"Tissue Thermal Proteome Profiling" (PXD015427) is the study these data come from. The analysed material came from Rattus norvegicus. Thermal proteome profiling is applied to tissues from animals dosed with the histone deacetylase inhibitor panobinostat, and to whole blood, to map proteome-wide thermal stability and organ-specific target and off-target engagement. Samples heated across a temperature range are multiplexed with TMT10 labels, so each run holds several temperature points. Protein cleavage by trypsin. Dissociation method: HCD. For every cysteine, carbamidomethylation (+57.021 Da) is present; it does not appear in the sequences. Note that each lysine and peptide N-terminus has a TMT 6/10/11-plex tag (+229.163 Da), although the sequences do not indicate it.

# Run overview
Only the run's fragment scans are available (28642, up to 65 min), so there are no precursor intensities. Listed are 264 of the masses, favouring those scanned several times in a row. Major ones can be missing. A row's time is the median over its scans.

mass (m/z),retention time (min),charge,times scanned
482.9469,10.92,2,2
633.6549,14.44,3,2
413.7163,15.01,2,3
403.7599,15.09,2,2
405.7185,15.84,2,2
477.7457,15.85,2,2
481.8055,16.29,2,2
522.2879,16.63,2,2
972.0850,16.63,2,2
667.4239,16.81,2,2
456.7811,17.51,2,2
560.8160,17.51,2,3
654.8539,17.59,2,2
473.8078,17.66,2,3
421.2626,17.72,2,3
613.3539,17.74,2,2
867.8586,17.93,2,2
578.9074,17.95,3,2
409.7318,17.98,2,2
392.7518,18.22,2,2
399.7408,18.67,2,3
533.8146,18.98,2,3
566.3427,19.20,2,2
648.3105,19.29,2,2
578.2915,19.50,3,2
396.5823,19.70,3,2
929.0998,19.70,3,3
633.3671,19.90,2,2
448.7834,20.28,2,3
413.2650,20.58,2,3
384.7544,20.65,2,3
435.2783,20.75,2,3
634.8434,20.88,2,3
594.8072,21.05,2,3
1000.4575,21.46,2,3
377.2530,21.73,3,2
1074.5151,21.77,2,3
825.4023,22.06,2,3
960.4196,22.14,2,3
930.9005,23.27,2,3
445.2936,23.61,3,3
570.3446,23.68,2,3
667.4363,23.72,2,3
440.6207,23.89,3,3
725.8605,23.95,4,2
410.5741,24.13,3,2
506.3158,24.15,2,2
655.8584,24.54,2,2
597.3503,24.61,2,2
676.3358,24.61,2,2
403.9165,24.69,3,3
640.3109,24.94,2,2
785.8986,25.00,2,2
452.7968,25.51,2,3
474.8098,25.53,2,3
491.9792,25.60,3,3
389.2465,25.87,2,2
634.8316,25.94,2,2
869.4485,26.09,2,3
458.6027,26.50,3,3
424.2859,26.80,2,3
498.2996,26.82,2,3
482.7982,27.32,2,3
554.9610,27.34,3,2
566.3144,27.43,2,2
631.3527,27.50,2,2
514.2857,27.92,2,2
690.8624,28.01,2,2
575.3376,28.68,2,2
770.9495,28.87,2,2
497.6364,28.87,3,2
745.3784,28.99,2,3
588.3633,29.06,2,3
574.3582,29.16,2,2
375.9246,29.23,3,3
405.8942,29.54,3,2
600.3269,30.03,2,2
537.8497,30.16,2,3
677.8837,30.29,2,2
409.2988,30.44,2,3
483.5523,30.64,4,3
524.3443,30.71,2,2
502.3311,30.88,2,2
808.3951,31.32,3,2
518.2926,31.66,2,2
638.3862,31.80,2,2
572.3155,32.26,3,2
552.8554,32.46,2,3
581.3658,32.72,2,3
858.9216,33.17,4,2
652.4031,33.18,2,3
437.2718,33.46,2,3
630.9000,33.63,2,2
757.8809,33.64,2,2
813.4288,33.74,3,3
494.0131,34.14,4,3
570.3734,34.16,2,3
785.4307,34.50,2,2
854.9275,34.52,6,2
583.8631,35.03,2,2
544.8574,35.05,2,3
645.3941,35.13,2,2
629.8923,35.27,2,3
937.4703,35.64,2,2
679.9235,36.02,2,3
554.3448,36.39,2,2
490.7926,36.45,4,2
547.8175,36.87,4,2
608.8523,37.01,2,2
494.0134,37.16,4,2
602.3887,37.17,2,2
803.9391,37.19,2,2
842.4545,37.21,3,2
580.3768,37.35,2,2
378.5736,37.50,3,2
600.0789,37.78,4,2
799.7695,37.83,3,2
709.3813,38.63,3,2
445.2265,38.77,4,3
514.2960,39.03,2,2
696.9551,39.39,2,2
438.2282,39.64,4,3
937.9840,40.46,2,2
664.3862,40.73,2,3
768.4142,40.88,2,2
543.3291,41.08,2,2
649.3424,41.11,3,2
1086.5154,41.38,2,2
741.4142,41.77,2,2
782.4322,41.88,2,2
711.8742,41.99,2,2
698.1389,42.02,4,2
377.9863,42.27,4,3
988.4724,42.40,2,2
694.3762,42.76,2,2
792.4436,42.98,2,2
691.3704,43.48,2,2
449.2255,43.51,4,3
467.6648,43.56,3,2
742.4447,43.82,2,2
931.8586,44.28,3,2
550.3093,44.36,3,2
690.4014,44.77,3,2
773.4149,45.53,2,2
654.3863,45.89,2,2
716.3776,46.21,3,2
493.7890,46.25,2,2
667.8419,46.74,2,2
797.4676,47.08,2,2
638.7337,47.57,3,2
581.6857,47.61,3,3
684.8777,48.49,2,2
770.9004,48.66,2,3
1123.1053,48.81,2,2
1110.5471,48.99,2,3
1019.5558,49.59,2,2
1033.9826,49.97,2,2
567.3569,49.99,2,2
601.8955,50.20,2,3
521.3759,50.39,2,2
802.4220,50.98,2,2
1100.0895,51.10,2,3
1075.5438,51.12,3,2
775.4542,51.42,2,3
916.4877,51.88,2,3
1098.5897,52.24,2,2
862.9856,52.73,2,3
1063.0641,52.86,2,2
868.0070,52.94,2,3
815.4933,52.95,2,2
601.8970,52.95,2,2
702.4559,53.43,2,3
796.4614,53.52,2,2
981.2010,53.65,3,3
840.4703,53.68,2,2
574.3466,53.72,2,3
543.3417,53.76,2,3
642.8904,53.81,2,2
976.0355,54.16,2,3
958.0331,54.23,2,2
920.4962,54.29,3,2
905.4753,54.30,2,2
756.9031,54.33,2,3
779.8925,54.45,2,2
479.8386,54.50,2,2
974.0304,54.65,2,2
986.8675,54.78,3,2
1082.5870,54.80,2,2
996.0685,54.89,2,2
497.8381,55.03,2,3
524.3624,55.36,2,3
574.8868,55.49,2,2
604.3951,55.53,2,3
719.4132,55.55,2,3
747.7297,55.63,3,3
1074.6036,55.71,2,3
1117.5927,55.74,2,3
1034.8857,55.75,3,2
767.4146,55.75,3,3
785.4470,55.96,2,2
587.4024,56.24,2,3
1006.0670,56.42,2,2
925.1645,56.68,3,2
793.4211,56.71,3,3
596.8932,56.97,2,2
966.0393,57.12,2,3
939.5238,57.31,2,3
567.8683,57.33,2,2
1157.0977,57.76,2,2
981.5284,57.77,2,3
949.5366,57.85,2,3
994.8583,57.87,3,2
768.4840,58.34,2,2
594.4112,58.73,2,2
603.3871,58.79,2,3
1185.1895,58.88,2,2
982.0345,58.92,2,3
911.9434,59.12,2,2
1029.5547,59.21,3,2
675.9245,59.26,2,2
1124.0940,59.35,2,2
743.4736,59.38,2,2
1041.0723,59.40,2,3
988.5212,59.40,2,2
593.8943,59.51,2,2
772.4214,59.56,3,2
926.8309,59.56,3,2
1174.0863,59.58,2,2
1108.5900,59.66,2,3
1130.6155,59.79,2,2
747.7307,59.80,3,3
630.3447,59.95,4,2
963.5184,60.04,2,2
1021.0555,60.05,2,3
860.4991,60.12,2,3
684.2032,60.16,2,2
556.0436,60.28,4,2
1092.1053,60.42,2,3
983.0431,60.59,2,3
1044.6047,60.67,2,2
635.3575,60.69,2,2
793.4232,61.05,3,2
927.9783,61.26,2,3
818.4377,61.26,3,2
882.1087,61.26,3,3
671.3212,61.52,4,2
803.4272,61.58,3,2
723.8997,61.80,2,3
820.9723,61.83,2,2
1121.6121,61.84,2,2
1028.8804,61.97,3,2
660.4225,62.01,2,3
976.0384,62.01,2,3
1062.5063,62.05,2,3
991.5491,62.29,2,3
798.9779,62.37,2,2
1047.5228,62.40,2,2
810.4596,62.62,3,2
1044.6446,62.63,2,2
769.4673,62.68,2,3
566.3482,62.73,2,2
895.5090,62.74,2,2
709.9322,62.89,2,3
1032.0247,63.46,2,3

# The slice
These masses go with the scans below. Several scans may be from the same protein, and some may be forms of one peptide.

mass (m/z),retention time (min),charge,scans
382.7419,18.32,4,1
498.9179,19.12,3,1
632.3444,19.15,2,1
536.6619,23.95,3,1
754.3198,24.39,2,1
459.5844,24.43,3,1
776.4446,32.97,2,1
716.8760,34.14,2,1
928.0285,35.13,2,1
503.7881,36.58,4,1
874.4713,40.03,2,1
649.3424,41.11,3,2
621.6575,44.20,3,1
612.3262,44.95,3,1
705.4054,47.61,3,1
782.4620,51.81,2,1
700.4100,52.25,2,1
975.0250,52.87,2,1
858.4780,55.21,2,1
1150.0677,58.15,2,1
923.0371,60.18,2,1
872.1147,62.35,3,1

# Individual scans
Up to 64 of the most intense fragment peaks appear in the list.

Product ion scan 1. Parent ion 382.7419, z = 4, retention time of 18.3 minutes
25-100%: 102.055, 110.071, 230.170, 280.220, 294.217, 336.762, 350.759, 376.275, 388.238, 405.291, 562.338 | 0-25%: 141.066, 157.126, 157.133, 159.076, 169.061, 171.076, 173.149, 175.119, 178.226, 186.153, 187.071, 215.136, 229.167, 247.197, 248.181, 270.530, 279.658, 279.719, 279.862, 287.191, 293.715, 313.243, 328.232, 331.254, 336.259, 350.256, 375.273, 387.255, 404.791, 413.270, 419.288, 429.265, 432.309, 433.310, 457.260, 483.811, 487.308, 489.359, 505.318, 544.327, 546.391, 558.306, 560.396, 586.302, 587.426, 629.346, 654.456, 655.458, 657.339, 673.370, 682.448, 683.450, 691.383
Peptide call: KLHEGEK 0.99
Source protein: Similar to RIKEN cDNA 2210416J16 (Predicted), isoform CRA_a (RGD1566224_predicted, A6JF98)
What each peak is: y1 (376.275) | y2 (505.318) | y3 (562.338) | y4 (691.383) | b1 (587.426) | b1 2+ (294.217) | b2 2+ (350.759) | b3 2+ (419.288) | b3 3+ (279.862) | b4 2+ (483.811) | y2-H2O (487.308) | y3-H2O (544.327) | y4-H2O (673.370) | Imm-E (102.055) | Imm-H (110.071) | intact tag (230.170)

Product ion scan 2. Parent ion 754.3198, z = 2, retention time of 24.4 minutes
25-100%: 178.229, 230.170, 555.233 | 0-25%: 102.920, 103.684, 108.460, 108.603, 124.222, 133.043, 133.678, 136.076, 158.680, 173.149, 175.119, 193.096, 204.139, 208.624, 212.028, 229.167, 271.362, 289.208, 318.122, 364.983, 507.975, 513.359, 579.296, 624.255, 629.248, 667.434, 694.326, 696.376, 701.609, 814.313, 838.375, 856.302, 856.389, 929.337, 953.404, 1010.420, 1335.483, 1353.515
Peptide call: SFDDSGN[Deamidated]GYCR 0.99
Source protein: Fatty acid synthase (Fasn, P12785)
What each peak is: y1 (175.119) | y4 (555.233) | y7 (814.313) | y8 (929.337) | b3 (579.296) | b4 (694.326) | b6 (838.375) | b7 (953.404) | b8 (1010.420) | y2-NH3 (318.122) | a1 (289.208) | Imm-C(cam) (133.043) | Imm-Y (136.076) | intact tag (230.170)

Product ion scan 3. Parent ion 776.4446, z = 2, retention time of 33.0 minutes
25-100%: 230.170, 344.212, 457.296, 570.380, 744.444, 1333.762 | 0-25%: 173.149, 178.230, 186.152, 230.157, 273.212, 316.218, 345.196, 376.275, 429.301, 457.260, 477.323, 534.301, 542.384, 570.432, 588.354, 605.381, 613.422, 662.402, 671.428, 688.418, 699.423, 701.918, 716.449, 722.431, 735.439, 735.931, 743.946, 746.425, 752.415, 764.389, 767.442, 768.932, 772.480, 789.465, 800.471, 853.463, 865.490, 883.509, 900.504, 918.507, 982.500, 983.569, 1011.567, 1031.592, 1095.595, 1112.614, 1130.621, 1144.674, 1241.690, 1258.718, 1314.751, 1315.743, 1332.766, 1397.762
Peptide call: NLIETM[Oxidation]QTK 0.99
Source protein: Trifunctional purine biosynthetic protein adenosine-3 (Gart, A6JLG8)
What each peak is: y1 (376.275) | y2 (477.323) | y3 (605.381) | y4 (752.415) | y5 (853.463) | y6 (982.500) | y7 (1095.595) | b1 (344.212) | b2 (457.296) | b3 (570.380) | b4 (699.423) | b5 (800.471) | y3-NH3 (588.354) | y4-CH4SO (688.418) | y5-CH4SO (789.465) | y6-CH4SO (918.507) | y7-CH4SO (1031.592) | y8-CH4SO (1144.674) | b6-CH4SO (883.509) | b7-CH4SO (1011.567) | b8-CH4SO (1112.614) | a1 (316.218) | a2 (429.301) | a3 (542.384) | a4 (671.428) | a5 (772.480) | precursor-CH4SO 2+ (744.444) | precursor-H2O 2+ (767.442) | intact tag (230.170)

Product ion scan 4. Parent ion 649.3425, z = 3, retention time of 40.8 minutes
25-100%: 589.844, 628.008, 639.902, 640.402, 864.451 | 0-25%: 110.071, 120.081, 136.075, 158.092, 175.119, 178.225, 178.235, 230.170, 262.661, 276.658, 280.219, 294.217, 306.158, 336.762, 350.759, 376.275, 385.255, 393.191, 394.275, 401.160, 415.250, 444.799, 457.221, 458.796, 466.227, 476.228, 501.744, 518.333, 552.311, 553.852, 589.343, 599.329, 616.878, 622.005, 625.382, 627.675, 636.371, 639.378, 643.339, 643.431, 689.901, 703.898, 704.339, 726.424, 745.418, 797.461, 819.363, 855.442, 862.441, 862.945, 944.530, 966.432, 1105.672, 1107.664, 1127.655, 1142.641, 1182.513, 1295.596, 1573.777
Peptide call: GQHYTDAFAQVNPLR 0.90 or KLSEFDVEM[Oxidation]SMR 0.05
Source protein: glutathione transferase (Gstt3, A0A8I6GKZ0)
What each peak is (first sequence): y1 (175.119) | y3 (385.255) | y6 (726.424) | y7 (797.461) | y8 (944.530) | b2 (415.250) | b3 (552.311) | b3 2+ (276.658) | b6 2+ (466.227) | b7 2+ (501.744) | y1-NH3 (158.092) | b6-H2O 2+ (457.221) | precursor-H2O 3+ (643.339) | Imm-H (110.071) | Imm-F (120.081) | Imm-Y (136.075) | intact tag (230.170)

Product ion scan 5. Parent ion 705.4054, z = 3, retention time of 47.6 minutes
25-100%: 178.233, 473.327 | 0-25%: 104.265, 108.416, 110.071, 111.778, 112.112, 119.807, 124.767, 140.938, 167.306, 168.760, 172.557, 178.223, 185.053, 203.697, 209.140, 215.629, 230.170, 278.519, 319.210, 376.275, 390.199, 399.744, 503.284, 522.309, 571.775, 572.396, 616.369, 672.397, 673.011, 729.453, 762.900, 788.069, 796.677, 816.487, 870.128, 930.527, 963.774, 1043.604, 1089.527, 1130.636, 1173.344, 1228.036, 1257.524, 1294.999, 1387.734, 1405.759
Peptide call: CILLSNLSSTSHVPK 0.99
Source protein: Fatty acid synthase (Fasn, P12785)
What each peak is: y1 (376.275) | y2 (473.327) | y3 (572.396) | b1 (390.199) | b2 (503.284) | b3 (616.369) | b4 (729.453) | b5 (816.487) | b6 (930.527) | b7 (1043.604) | b8 (1130.636) | b11 (1405.759) | b11-H2O (1387.734) | b12-H2O 2+ (762.900) | Imm-H (110.071) | intact tag (230.170)

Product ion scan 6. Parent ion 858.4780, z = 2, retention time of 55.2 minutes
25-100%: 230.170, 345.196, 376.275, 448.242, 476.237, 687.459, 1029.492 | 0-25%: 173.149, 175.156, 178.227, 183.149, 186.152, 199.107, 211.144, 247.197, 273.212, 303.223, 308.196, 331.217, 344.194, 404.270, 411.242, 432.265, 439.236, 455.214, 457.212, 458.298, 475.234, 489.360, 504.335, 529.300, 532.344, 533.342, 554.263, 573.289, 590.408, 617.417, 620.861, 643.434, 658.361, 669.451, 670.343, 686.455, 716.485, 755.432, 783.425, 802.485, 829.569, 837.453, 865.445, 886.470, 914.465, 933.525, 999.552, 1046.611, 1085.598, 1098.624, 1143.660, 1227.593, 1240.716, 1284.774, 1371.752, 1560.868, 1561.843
Peptide call: DMPPLMDPTLK 0.99
Source protein: glutathione transferase (Gstt3, A0A8I6GKZ0)
What each peak is: y1 (376.275) | y2 (489.360) | y3 (590.408) | y4 (687.459) | y5 (802.485) | y6 (933.525) | y7 (1046.611) | y8 (1143.660) | y9 (1240.716) | y9 2+ (620.861) | y10 (1371.752) | b1 (345.196) | b2 (476.237) | b3 (573.289) | b4 (670.343) | b5 (783.425) | b6 (914.465) | b7 (1029.492) | b9 (1227.593) | y4-H2O (669.451) | a2 (448.242) | a5 (755.432) | a6 (886.470) | internal-PL-CO (183.149) | internal-PT (199.107) | internal-PL (211.144) | internal-PPL (308.196) | internal-MPPL (439.236) | internal-PLMD (457.212) | internal-PPLMD (554.263) | intact tag (230.170)

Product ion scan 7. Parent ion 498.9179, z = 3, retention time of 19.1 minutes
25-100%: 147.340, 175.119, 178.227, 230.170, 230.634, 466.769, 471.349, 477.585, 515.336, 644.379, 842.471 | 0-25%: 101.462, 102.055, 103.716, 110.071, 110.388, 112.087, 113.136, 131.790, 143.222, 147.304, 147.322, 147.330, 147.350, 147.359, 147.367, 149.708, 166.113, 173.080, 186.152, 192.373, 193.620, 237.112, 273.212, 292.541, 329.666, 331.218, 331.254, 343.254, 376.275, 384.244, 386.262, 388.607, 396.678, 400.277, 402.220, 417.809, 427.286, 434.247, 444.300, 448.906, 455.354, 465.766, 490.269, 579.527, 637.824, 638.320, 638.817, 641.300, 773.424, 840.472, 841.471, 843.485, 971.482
Peptide call: LTAEEM[Oxidation]DERR 0.99
Source protein: IQ motif containing GTPase activating protein 1 (Iqgap1, A0A8I6AJK7)
What each peak is: y1 (175.119) | y2 (331.218) | y2 2+ (166.113) | y3 2+ (230.634) | b1 (343.254) | b2 (444.300) | b3 (515.336) | b4 (644.379) | b5 (773.424) | b7-CH4SO (971.482) | precursor-CH4SO 3+ (477.585) | Imm-E (102.055) | Imm-R-NH3 (112.087) | intact tag (230.170)

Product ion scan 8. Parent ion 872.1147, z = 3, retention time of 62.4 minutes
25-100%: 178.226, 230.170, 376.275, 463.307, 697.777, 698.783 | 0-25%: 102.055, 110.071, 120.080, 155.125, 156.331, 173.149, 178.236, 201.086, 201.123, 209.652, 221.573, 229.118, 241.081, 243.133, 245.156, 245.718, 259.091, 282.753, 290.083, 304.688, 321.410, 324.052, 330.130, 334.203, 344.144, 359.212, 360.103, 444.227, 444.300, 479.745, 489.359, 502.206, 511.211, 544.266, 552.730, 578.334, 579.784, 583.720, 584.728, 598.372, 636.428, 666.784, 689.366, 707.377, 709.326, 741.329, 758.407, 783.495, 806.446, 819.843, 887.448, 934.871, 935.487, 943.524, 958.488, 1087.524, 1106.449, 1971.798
Peptide call: LTPGCEAEAEAEAICFFIK 0.99
Source protein: Fatty acid synthase (Fasn, P12785)
What each peak is: y1 (376.275) | y2 (489.359) | y3 (636.428) | y4 (783.495) | y5 (943.524) | b2 (444.300) | b4 (598.372) | b5 (758.407) | b6 (887.448) | b7 (958.488) | b8 (1087.524) | internal-EAE (330.130) | Imm-E (102.055) | Imm-F (120.080) | intact tag (230.170)

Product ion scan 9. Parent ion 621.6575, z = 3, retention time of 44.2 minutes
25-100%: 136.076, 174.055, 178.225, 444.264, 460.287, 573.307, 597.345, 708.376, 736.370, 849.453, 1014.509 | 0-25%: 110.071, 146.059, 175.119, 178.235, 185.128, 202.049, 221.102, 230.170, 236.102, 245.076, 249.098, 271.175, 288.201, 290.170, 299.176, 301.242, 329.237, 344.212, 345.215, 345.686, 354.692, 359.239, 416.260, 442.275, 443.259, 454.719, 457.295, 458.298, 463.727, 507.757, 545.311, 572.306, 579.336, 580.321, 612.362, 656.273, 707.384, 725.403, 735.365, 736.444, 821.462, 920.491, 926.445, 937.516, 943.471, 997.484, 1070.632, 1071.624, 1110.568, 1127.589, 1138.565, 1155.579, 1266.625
Peptide call: VDEYLAW[Dioxidation]QHTALR 0.90
Source protein: glutathione transferase (Gstt3, A0A8I6GKZ0)
What each peak is: y1 (175.119) | y2 (288.201) | y3 (359.239) | y4 (460.287) | y5 (597.345) | y5 2+ (299.176) | y6 (725.403) | y7 (943.471) | y8 (1014.509) | y8 2+ (507.757) | y9 (1127.589) | b1 (329.237) | b2 (444.264) | b3 (573.307) | b4 (736.370) | b5 (849.453) | b6 (920.491) | b7 (1138.565) | b8 (1266.625) | y2-NH3 (271.175) | y4-H2O (442.275) | y4-NH3 (443.259) | y5-H2O (579.336) | y5-NH3 (580.321) | y5-H2O 2+ (290.170) | y6-NH3 (708.376) | y6-NH3 2+ (354.692) | y7-NH3 (926.445) | y7-NH3 2+ (463.727) | y8-NH3 (997.484) | y9-NH3 (1110.568) | a1 (301.242) | a3 (545.311) | a5 (821.462) | internal-LA (185.128) | internal-DE (245.076) | Imm-H (110.071) | Imm-Y (136.076) | intact tag (230.170)

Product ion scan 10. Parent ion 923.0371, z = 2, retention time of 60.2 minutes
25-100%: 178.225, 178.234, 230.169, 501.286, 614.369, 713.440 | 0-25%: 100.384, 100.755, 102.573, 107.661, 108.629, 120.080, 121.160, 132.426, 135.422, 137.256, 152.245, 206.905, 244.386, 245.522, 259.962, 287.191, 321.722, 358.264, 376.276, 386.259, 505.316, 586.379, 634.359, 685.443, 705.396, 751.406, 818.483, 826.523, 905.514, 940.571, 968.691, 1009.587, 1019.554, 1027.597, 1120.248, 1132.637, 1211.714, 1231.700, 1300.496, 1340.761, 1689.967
Peptide call: GVDLVLNSLAEEK 0.99
Source protein: Fatty acid synthase (Fasn, P12785)
What each peak is: y1 (376.276) | y2 (505.316) | y3 (634.359) | y4 (705.396) | y5 (818.483) | y6 (905.514) | y7 (1019.554) | y8 (1132.637) | y9 (1231.700) | b1 (287.191) | b2 (386.259) | b3 (501.286) | b4 (614.369) | b5 (713.440) | b6 (826.523) | b7 (940.571) | b8 (1027.597) | b10 (1211.714) | b11 (1340.761) | b8-H2O (1009.587) | a2 (358.264) | a5 (685.443) | intact tag (230.169)

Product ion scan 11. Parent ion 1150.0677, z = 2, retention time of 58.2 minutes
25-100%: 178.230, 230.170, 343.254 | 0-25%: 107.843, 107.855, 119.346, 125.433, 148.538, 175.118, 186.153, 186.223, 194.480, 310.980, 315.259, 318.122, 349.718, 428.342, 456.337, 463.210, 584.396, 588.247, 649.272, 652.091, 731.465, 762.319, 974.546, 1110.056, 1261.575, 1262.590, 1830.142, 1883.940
Peptide call: LLQFQDLTGIDSM[Oxidation]EQCR 0.90
Source protein: FAS-associated factor 2 (rCG_24095, A6KAX8)
What each peak is: y1 (175.118) | y3 (463.210) | b1 (343.254) | b2 (456.337) | b3 (584.396) | b4 (731.465) | b6 (974.546) | y2-NH3 (318.122) | y6-CH4SO (762.319) | y11-CH4SO (1261.575) | a1 (315.259) | a2 (428.342) | intact tag (230.170)

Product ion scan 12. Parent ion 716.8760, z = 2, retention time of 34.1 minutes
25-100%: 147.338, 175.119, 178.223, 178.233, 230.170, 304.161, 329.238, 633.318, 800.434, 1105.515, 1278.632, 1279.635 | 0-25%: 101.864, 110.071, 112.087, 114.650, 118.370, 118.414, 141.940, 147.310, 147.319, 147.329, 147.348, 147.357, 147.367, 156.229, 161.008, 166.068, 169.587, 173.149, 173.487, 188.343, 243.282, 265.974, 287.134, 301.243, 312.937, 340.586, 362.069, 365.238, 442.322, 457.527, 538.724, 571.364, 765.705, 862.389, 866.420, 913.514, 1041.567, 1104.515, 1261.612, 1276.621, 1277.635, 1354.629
Peptide call: VLENDLSEER 0.99
Source protein: Coiled-coil domain containing 30 (Ccdc30, A0A8I6AKX9)
What each peak is: y1 (175.119) | y2 (304.161) | y5 (633.318) | y7 (862.389) | y9 (1104.515) | b1 (329.238) | b2 (442.322) | b3 (571.364) | b5 (800.434) | b6 (913.514) | y2-NH3 (287.134) | a1 (301.243) | Imm-R-NH3 (112.087) | intact tag (230.170)

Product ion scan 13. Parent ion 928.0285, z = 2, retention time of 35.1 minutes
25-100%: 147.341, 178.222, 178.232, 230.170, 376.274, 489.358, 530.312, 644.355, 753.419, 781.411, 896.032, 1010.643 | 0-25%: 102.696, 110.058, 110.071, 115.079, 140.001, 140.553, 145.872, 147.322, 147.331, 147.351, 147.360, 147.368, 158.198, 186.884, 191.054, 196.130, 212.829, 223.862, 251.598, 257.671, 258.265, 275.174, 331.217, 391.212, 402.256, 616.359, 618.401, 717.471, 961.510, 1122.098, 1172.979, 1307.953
Peptide call: TAQNHPM[Oxidation]LVELK 0.99
Source protein: U6 snRNA-associated Sm-like protein LSm4 (Lsm4, A6KA13)
What each peak is: y1 (376.274) | y2 (489.358) | y3 (618.401) | y4 (717.471) | b1 (331.217) | b2 (402.256) | b3 (530.312) | b4 (644.355) | b5 (781.411) | y7-CH4SO (1010.643) | a4 (616.359) | a5 (753.419) | precursor-CH4SO 2+ (896.032) | Imm-H (110.071) | intact tag (230.170)

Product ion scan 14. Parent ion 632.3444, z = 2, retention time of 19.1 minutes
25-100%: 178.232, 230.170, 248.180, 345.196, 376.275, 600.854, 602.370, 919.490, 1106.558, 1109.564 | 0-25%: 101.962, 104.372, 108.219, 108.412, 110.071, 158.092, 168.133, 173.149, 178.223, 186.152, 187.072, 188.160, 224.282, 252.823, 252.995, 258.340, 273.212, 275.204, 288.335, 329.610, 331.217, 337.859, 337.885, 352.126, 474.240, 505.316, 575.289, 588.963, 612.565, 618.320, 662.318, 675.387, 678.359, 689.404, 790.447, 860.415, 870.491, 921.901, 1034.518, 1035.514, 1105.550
Peptide call: N[Deamidated]ETSPEK 0.99
Source protein: Complex III assembly factor LYRM7 (Lyrm7, B4F7A1)
What each peak is: y1 (376.275) | y2 (505.316) | y3 (602.370) | y4 (689.404) | y5 (790.447) | y6 (919.490) | b1 (345.196) | b2 (474.240) | b3 (575.289) | b4 (662.318) | intact tag (230.170)

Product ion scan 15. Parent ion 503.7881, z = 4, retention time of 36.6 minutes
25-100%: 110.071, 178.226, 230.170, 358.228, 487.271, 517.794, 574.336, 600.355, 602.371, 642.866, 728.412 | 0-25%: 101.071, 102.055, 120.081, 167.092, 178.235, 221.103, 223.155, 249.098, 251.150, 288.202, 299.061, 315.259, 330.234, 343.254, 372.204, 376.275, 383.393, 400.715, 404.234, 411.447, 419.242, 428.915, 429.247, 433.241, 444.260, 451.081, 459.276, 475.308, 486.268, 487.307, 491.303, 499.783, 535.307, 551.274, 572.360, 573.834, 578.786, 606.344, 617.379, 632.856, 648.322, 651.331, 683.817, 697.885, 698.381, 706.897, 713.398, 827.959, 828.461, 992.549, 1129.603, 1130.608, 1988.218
Peptide call: QEIQHLFREPEK 0.99
Source protein: Dolichyl-diphosphooligosaccharide--protein glycosyltransferase subunit 2 (Rpn2, P25235)
What each peak is: y1 (376.275) | y3 (602.371) | y5 2+ (444.260) | y6 2+ (517.794) | y7 2+ (574.336) | y8 2+ (642.866) | y8 3+ (428.915) | y9 2+ (706.897) | y11 2+ (827.959) | b1 (358.228) | b2 (487.271) | b3 (600.355) | b4 (728.412) | b5 2+ (433.241) | y2-H2O (487.307) | y4-H2O (713.398) | y9-H2O 2+ (697.885) | y9-NH3 2+ (698.381) | b8-NH3 2+ (632.856) | a1 (330.234) | a2 (459.276) | a3 (572.360) | internal-HL-CO (223.155) | internal-HL (251.150) | Imm-Q (101.071) | Imm-E (102.055) | Imm-H (110.071) | Imm-F (120.081) | intact tag (230.170) | y11 2+ isotope (828.461)

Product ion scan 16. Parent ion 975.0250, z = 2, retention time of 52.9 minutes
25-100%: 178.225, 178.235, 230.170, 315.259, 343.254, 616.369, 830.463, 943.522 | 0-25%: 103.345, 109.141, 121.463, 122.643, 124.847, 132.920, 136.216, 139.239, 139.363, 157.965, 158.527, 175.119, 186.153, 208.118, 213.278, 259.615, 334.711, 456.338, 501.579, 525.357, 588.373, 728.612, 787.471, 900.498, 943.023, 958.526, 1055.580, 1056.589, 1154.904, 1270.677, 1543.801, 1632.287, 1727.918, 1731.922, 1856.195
Peptide call: ILCVDQVEM[Oxidation]QSLIR 0.80 or something unlisted 0.20
Source protein: Sperm equatorial segment protein 1 (Spesp1, A0JPP4), if the peptide is right
What each peak is: y1 (175.119) | b1 (343.254) | b2 (456.338) | b3 (616.369) | b5 (830.463) | b6 (958.526) | y9-CH4SO (1055.580) | a1 (315.259) | a3 (588.373) | precursor-CH4SO 2+ (943.023) | intact tag (230.170) | y9-CH4SO isotope (1056.589)

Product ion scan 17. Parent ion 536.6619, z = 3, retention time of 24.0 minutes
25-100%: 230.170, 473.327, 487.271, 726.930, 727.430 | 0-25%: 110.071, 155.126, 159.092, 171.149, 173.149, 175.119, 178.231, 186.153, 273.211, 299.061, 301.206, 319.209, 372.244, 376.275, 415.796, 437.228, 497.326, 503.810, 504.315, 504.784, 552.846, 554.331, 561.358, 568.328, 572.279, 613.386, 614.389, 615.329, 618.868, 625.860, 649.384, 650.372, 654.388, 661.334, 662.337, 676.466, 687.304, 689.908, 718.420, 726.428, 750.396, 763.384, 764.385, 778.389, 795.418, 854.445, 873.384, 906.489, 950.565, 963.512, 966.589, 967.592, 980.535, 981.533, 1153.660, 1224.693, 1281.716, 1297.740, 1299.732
Peptide call: AADQYKPK 0.99
Source protein: Fatty acid synthase (Fasn, P12785)
What each peak is: y1 (376.275) | y2 (473.327) | y3 2+ (415.796) | y4 2+ (497.326) | y5 2+ (561.358) | y6 2+ (618.868) | y7 2+ (654.388) | b1 (301.206) | b2 (372.244) | b3 (487.271) | b4 (615.329) | b5 (778.389) | b6 2+ (568.328) | y5-NH3 2+ (552.846) | a1 (273.211) | a5 (750.396) | internal-QYK (649.384) | intact tag (230.170)

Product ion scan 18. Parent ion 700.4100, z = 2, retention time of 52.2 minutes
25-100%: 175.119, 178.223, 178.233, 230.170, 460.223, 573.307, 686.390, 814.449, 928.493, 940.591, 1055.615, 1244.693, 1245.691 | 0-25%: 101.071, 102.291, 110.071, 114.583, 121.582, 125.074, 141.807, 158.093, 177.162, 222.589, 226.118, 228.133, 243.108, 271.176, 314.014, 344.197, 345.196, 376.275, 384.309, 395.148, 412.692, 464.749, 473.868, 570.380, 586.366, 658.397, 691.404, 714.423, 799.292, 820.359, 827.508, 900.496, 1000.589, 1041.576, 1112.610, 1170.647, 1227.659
Peptide call: DDLIQNLALR 0.99
Source protein: Pleckstrin homology, MyTH4 and FERM domain containing H2 (Plekhh2, D3ZNS6)
What each peak is: y1 (175.119) | y5 (586.366) | y6 (714.423) | y7 (827.508) | y8 (940.591) | y9 (1055.615) | b1 (345.196) | b2 (460.223) | b3 (573.307) | b4 (686.390) | b5 (814.449) | b6 (928.493) | b7 (1041.576) | b8 (1112.610) | y1-NH3 (158.093) | y2-NH3 (271.176) | a4 (658.397) | a6 (900.496) | precursor-H2O 2+ (691.404) | internal-NL (228.133) | internal-QN (243.108) | Imm-Q (101.071) | intact tag (230.170)

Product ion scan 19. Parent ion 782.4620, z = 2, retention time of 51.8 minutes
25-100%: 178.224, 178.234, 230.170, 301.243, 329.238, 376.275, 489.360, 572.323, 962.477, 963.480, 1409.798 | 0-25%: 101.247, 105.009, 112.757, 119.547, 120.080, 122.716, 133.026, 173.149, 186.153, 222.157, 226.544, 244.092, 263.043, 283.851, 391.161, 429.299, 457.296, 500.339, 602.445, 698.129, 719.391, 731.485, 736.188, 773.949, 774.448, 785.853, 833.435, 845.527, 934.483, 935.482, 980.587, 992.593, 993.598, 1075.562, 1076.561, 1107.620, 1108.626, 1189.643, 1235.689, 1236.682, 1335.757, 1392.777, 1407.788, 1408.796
Peptide call: VQDFNEILK 0.99
Source protein: Coiled-coil domain containing 30 (Ccdc30, A0A8I6AKX9)
What each peak is: y1 (376.275) | y2 (489.360) | y3 (602.445) | y4 (731.485) | y5 (845.527) | y6 (992.593) | y7 (1107.620) | y8 (1235.689) | b1 (329.238) | b2 (457.296) | b3 (572.323) | b4 (719.391) | b5 (833.435) | b6 (962.477) | b7 (1075.562) | a1 (301.243) | a2 (429.299) | a6 (934.483) | precursor-NH3 2+ (773.949) | internal-QD (244.092) | internal-QDF (391.161) | Imm-F (120.080) | intact tag (230.170) | b6 isotope (963.480) | y6 isotope (993.598)

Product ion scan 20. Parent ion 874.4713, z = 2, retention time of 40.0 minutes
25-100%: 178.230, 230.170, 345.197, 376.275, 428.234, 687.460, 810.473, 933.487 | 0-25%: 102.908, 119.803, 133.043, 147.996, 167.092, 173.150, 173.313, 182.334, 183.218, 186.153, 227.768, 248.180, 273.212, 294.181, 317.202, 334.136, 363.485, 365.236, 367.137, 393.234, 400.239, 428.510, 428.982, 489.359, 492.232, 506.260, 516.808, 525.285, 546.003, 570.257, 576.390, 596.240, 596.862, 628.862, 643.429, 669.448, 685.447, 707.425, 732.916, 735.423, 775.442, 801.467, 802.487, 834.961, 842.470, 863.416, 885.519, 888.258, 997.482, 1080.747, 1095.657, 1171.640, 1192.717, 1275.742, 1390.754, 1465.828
Against scan 6, the neutral mass is about 31.99 Da heavier. The peaks in common include scan 6's b1, y1, y2, y4 and y5.
Peptide call: DM[Oxidation]PPLM[Oxidation]DPTLK 0.99
Source protein: glutathione transferase (Gstt3, A0A8I6GKZ0)
What each peak is: y1 (376.275) | y2 (489.359) | y4 (687.460) | y5 (802.487) | y9 2+ (628.862) | b1 (345.197) | b2 (492.232) | y4-H2O (669.448) | y5-NH3 2+ (393.234) | y6-CH4SO (885.519) | y8-CH4SO (1095.657) | y9-CH4SO (1192.717) | y9-CH4SO 2+ (596.862) | b2-CH4SO (428.234) | b3-CH4SO (525.285) | b5-CH4SO (735.423) | b7-CH4SO (997.482) | a1 (317.202) | precursor-CH4SO 2+ (842.470) | internal-PPLM[Oxidation]D (570.257) | intact tag (230.170)

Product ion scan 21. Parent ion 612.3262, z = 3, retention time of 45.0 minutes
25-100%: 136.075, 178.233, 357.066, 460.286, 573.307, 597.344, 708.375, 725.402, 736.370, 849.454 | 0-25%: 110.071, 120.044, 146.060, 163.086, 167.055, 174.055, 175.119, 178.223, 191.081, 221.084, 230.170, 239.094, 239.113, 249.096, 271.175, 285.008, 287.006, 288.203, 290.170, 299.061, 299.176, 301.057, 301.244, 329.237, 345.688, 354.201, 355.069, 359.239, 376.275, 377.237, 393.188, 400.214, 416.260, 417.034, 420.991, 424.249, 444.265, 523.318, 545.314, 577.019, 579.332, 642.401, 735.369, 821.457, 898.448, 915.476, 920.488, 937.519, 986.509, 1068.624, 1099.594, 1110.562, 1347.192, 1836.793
Relative to scan 9, this peptide measures about 27.99 Da lighter. Shared peaks include scan 9's b6, y1, y2, y3, y4, y5, y5 2+ and y6. Moved by the same mass: that scan's b7 to 1110.562, y7 to 915.476, y8 to 986.509, y9 to 1099.594.
Peptide call: VDEYLAW[Trp->Kynurenin]QHTALR 0.90
Source protein: glutathione transferase (Gstt3, A0A8I6GKZ0)
What each peak is: y1 (175.119) | y2 (288.203) | y3 (359.239) | y4 (460.286) | y5 (597.344) | y5 2+ (299.176) | y6 (725.402) | y7 (915.476) | y8 (986.509) | y9 (1099.594) | b1 (329.237) | b2 (444.265) | b3 (573.307) | b4 (736.370) | b5 (849.454) | b6 (920.488) | b7 (1110.562) | y2-NH3 (271.175) | y5-H2O (579.332) | y5-H2O 2+ (290.170) | y6-NH3 (708.375) | y6-H2O 2+ (354.201) | y7-NH3 (898.448) | a1 (301.244) | a3 (545.314) | a5 (821.457) | internal-HT (239.113) | Imm-H (110.071) | Imm-Y (136.075) | intact tag (230.170)

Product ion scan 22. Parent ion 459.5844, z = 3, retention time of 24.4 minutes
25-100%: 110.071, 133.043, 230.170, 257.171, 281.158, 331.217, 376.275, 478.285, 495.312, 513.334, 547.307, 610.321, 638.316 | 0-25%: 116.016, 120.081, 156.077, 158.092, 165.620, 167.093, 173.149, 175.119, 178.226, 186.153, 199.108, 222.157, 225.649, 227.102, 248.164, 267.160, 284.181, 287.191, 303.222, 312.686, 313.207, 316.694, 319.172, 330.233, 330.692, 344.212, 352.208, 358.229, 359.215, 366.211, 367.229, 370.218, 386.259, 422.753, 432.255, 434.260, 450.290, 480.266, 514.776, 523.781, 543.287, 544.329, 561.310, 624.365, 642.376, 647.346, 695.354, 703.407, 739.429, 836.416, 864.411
Peptide call: TFCPEHK 0.99
Source protein: Fatty acid synthase (Fasn, P12785)
What each peak is: y1 (376.275) | y2 (513.334) | y2 2+ (257.171) | y3 (642.376) | y4 (739.429) | y4 2+ (370.218) | b1 (331.217) | b2 (478.285) | b3 (638.316) | b5 (864.411) | y3-H2O (624.365) | y3-H2O 2+ (312.686) | a1 (303.222) | a2 (450.290) | a3 (610.321) | a5 (836.416) | internal-PE-CO (199.108) | internal-PE (227.102) | Imm-H (110.071) | Imm-F (120.081) | Imm-C(cam) (133.043) | intact tag (230.170)

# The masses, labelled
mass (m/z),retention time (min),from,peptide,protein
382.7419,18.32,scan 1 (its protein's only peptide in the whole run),KLHEGEK,"Similar to RIKEN cDNA 2210416J16 (Predicted), isoform CRA_a (A6JF98) (rests on one peptide)"
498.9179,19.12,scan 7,LTAEEM[Oxidation]DERR,Iqgap1
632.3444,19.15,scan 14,N[Deamidated]ETSPEK,Lyrm7
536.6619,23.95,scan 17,AADQYKPK,Fasn
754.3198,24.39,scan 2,SFDDSGN[Deamidated]GYCR,Fasn
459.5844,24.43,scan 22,TFCPEHK,Fasn
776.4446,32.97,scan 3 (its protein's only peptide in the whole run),NLIETM[Oxidation]QTK,Gart (rests on one peptide)
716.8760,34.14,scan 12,VLENDLSEER,Ccdc30
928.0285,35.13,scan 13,TAQNHPM[Oxidation]LVELK,Lsm4
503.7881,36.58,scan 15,QEIQHLFREPEK,Rpn2
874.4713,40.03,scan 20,DM[Oxidation]PPLM[Oxidation]DPTLK,Gstt3
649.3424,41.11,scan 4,GQHYTDAFAQVNPLR,Gstt3
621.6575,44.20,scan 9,VDEYLAW[Dioxidation]QHTALR,Gstt3
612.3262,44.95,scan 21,VDEYLAW[Trp->Kynurenin]QHTALR,Gstt3
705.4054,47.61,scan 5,CILLSNLSSTSHVPK,Fasn
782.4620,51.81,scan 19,VQDFNEILK,Ccdc30
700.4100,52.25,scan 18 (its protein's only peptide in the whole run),DDLIQNLALR,Plekhh2 (rests on one peptide)
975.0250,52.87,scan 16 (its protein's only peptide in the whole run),ILCVDQVEM[Oxidation]QSLIR (uncertain),"Spesp1, if the peptide is right (rests on one peptide)"
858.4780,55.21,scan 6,DMPPLMDPTLK,Gstt3
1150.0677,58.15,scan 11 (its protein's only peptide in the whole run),LLQFQDLTGIDSM[Oxidation]EQCR,FAS-associated factor 2 (A6KAX8) (rests on one peptide)
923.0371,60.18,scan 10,GVDLVLNSLAEEK,Fasn
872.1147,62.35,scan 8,LTPGCEAEAEAEAICFFIK,Fasn

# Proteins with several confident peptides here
- Scans 2, 5, 8, 10, 17 and 22: 6 peptides of Fatty acid synthase (Fasn, P12785). These scans cover residues 214-224, 1464-1478, 1734-1746, 1873-1879, 2349-2367 and 2423-2430 of its 2505 residues.
- Scans 4, 6, 9, 20 and 21: 3 peptides of glutathione transferase (Gstt3, A0A8I6GKZ0). These scans cover residues 95-109, 152-164 and 276-286 of its 298 residues.
- Scans 12 and 19: 2 peptides of Coiled-coil domain containing 30 (Ccdc30, A0A8I6AKX9). These scans cover residues 9-17 and 25-34 of its 712 residues.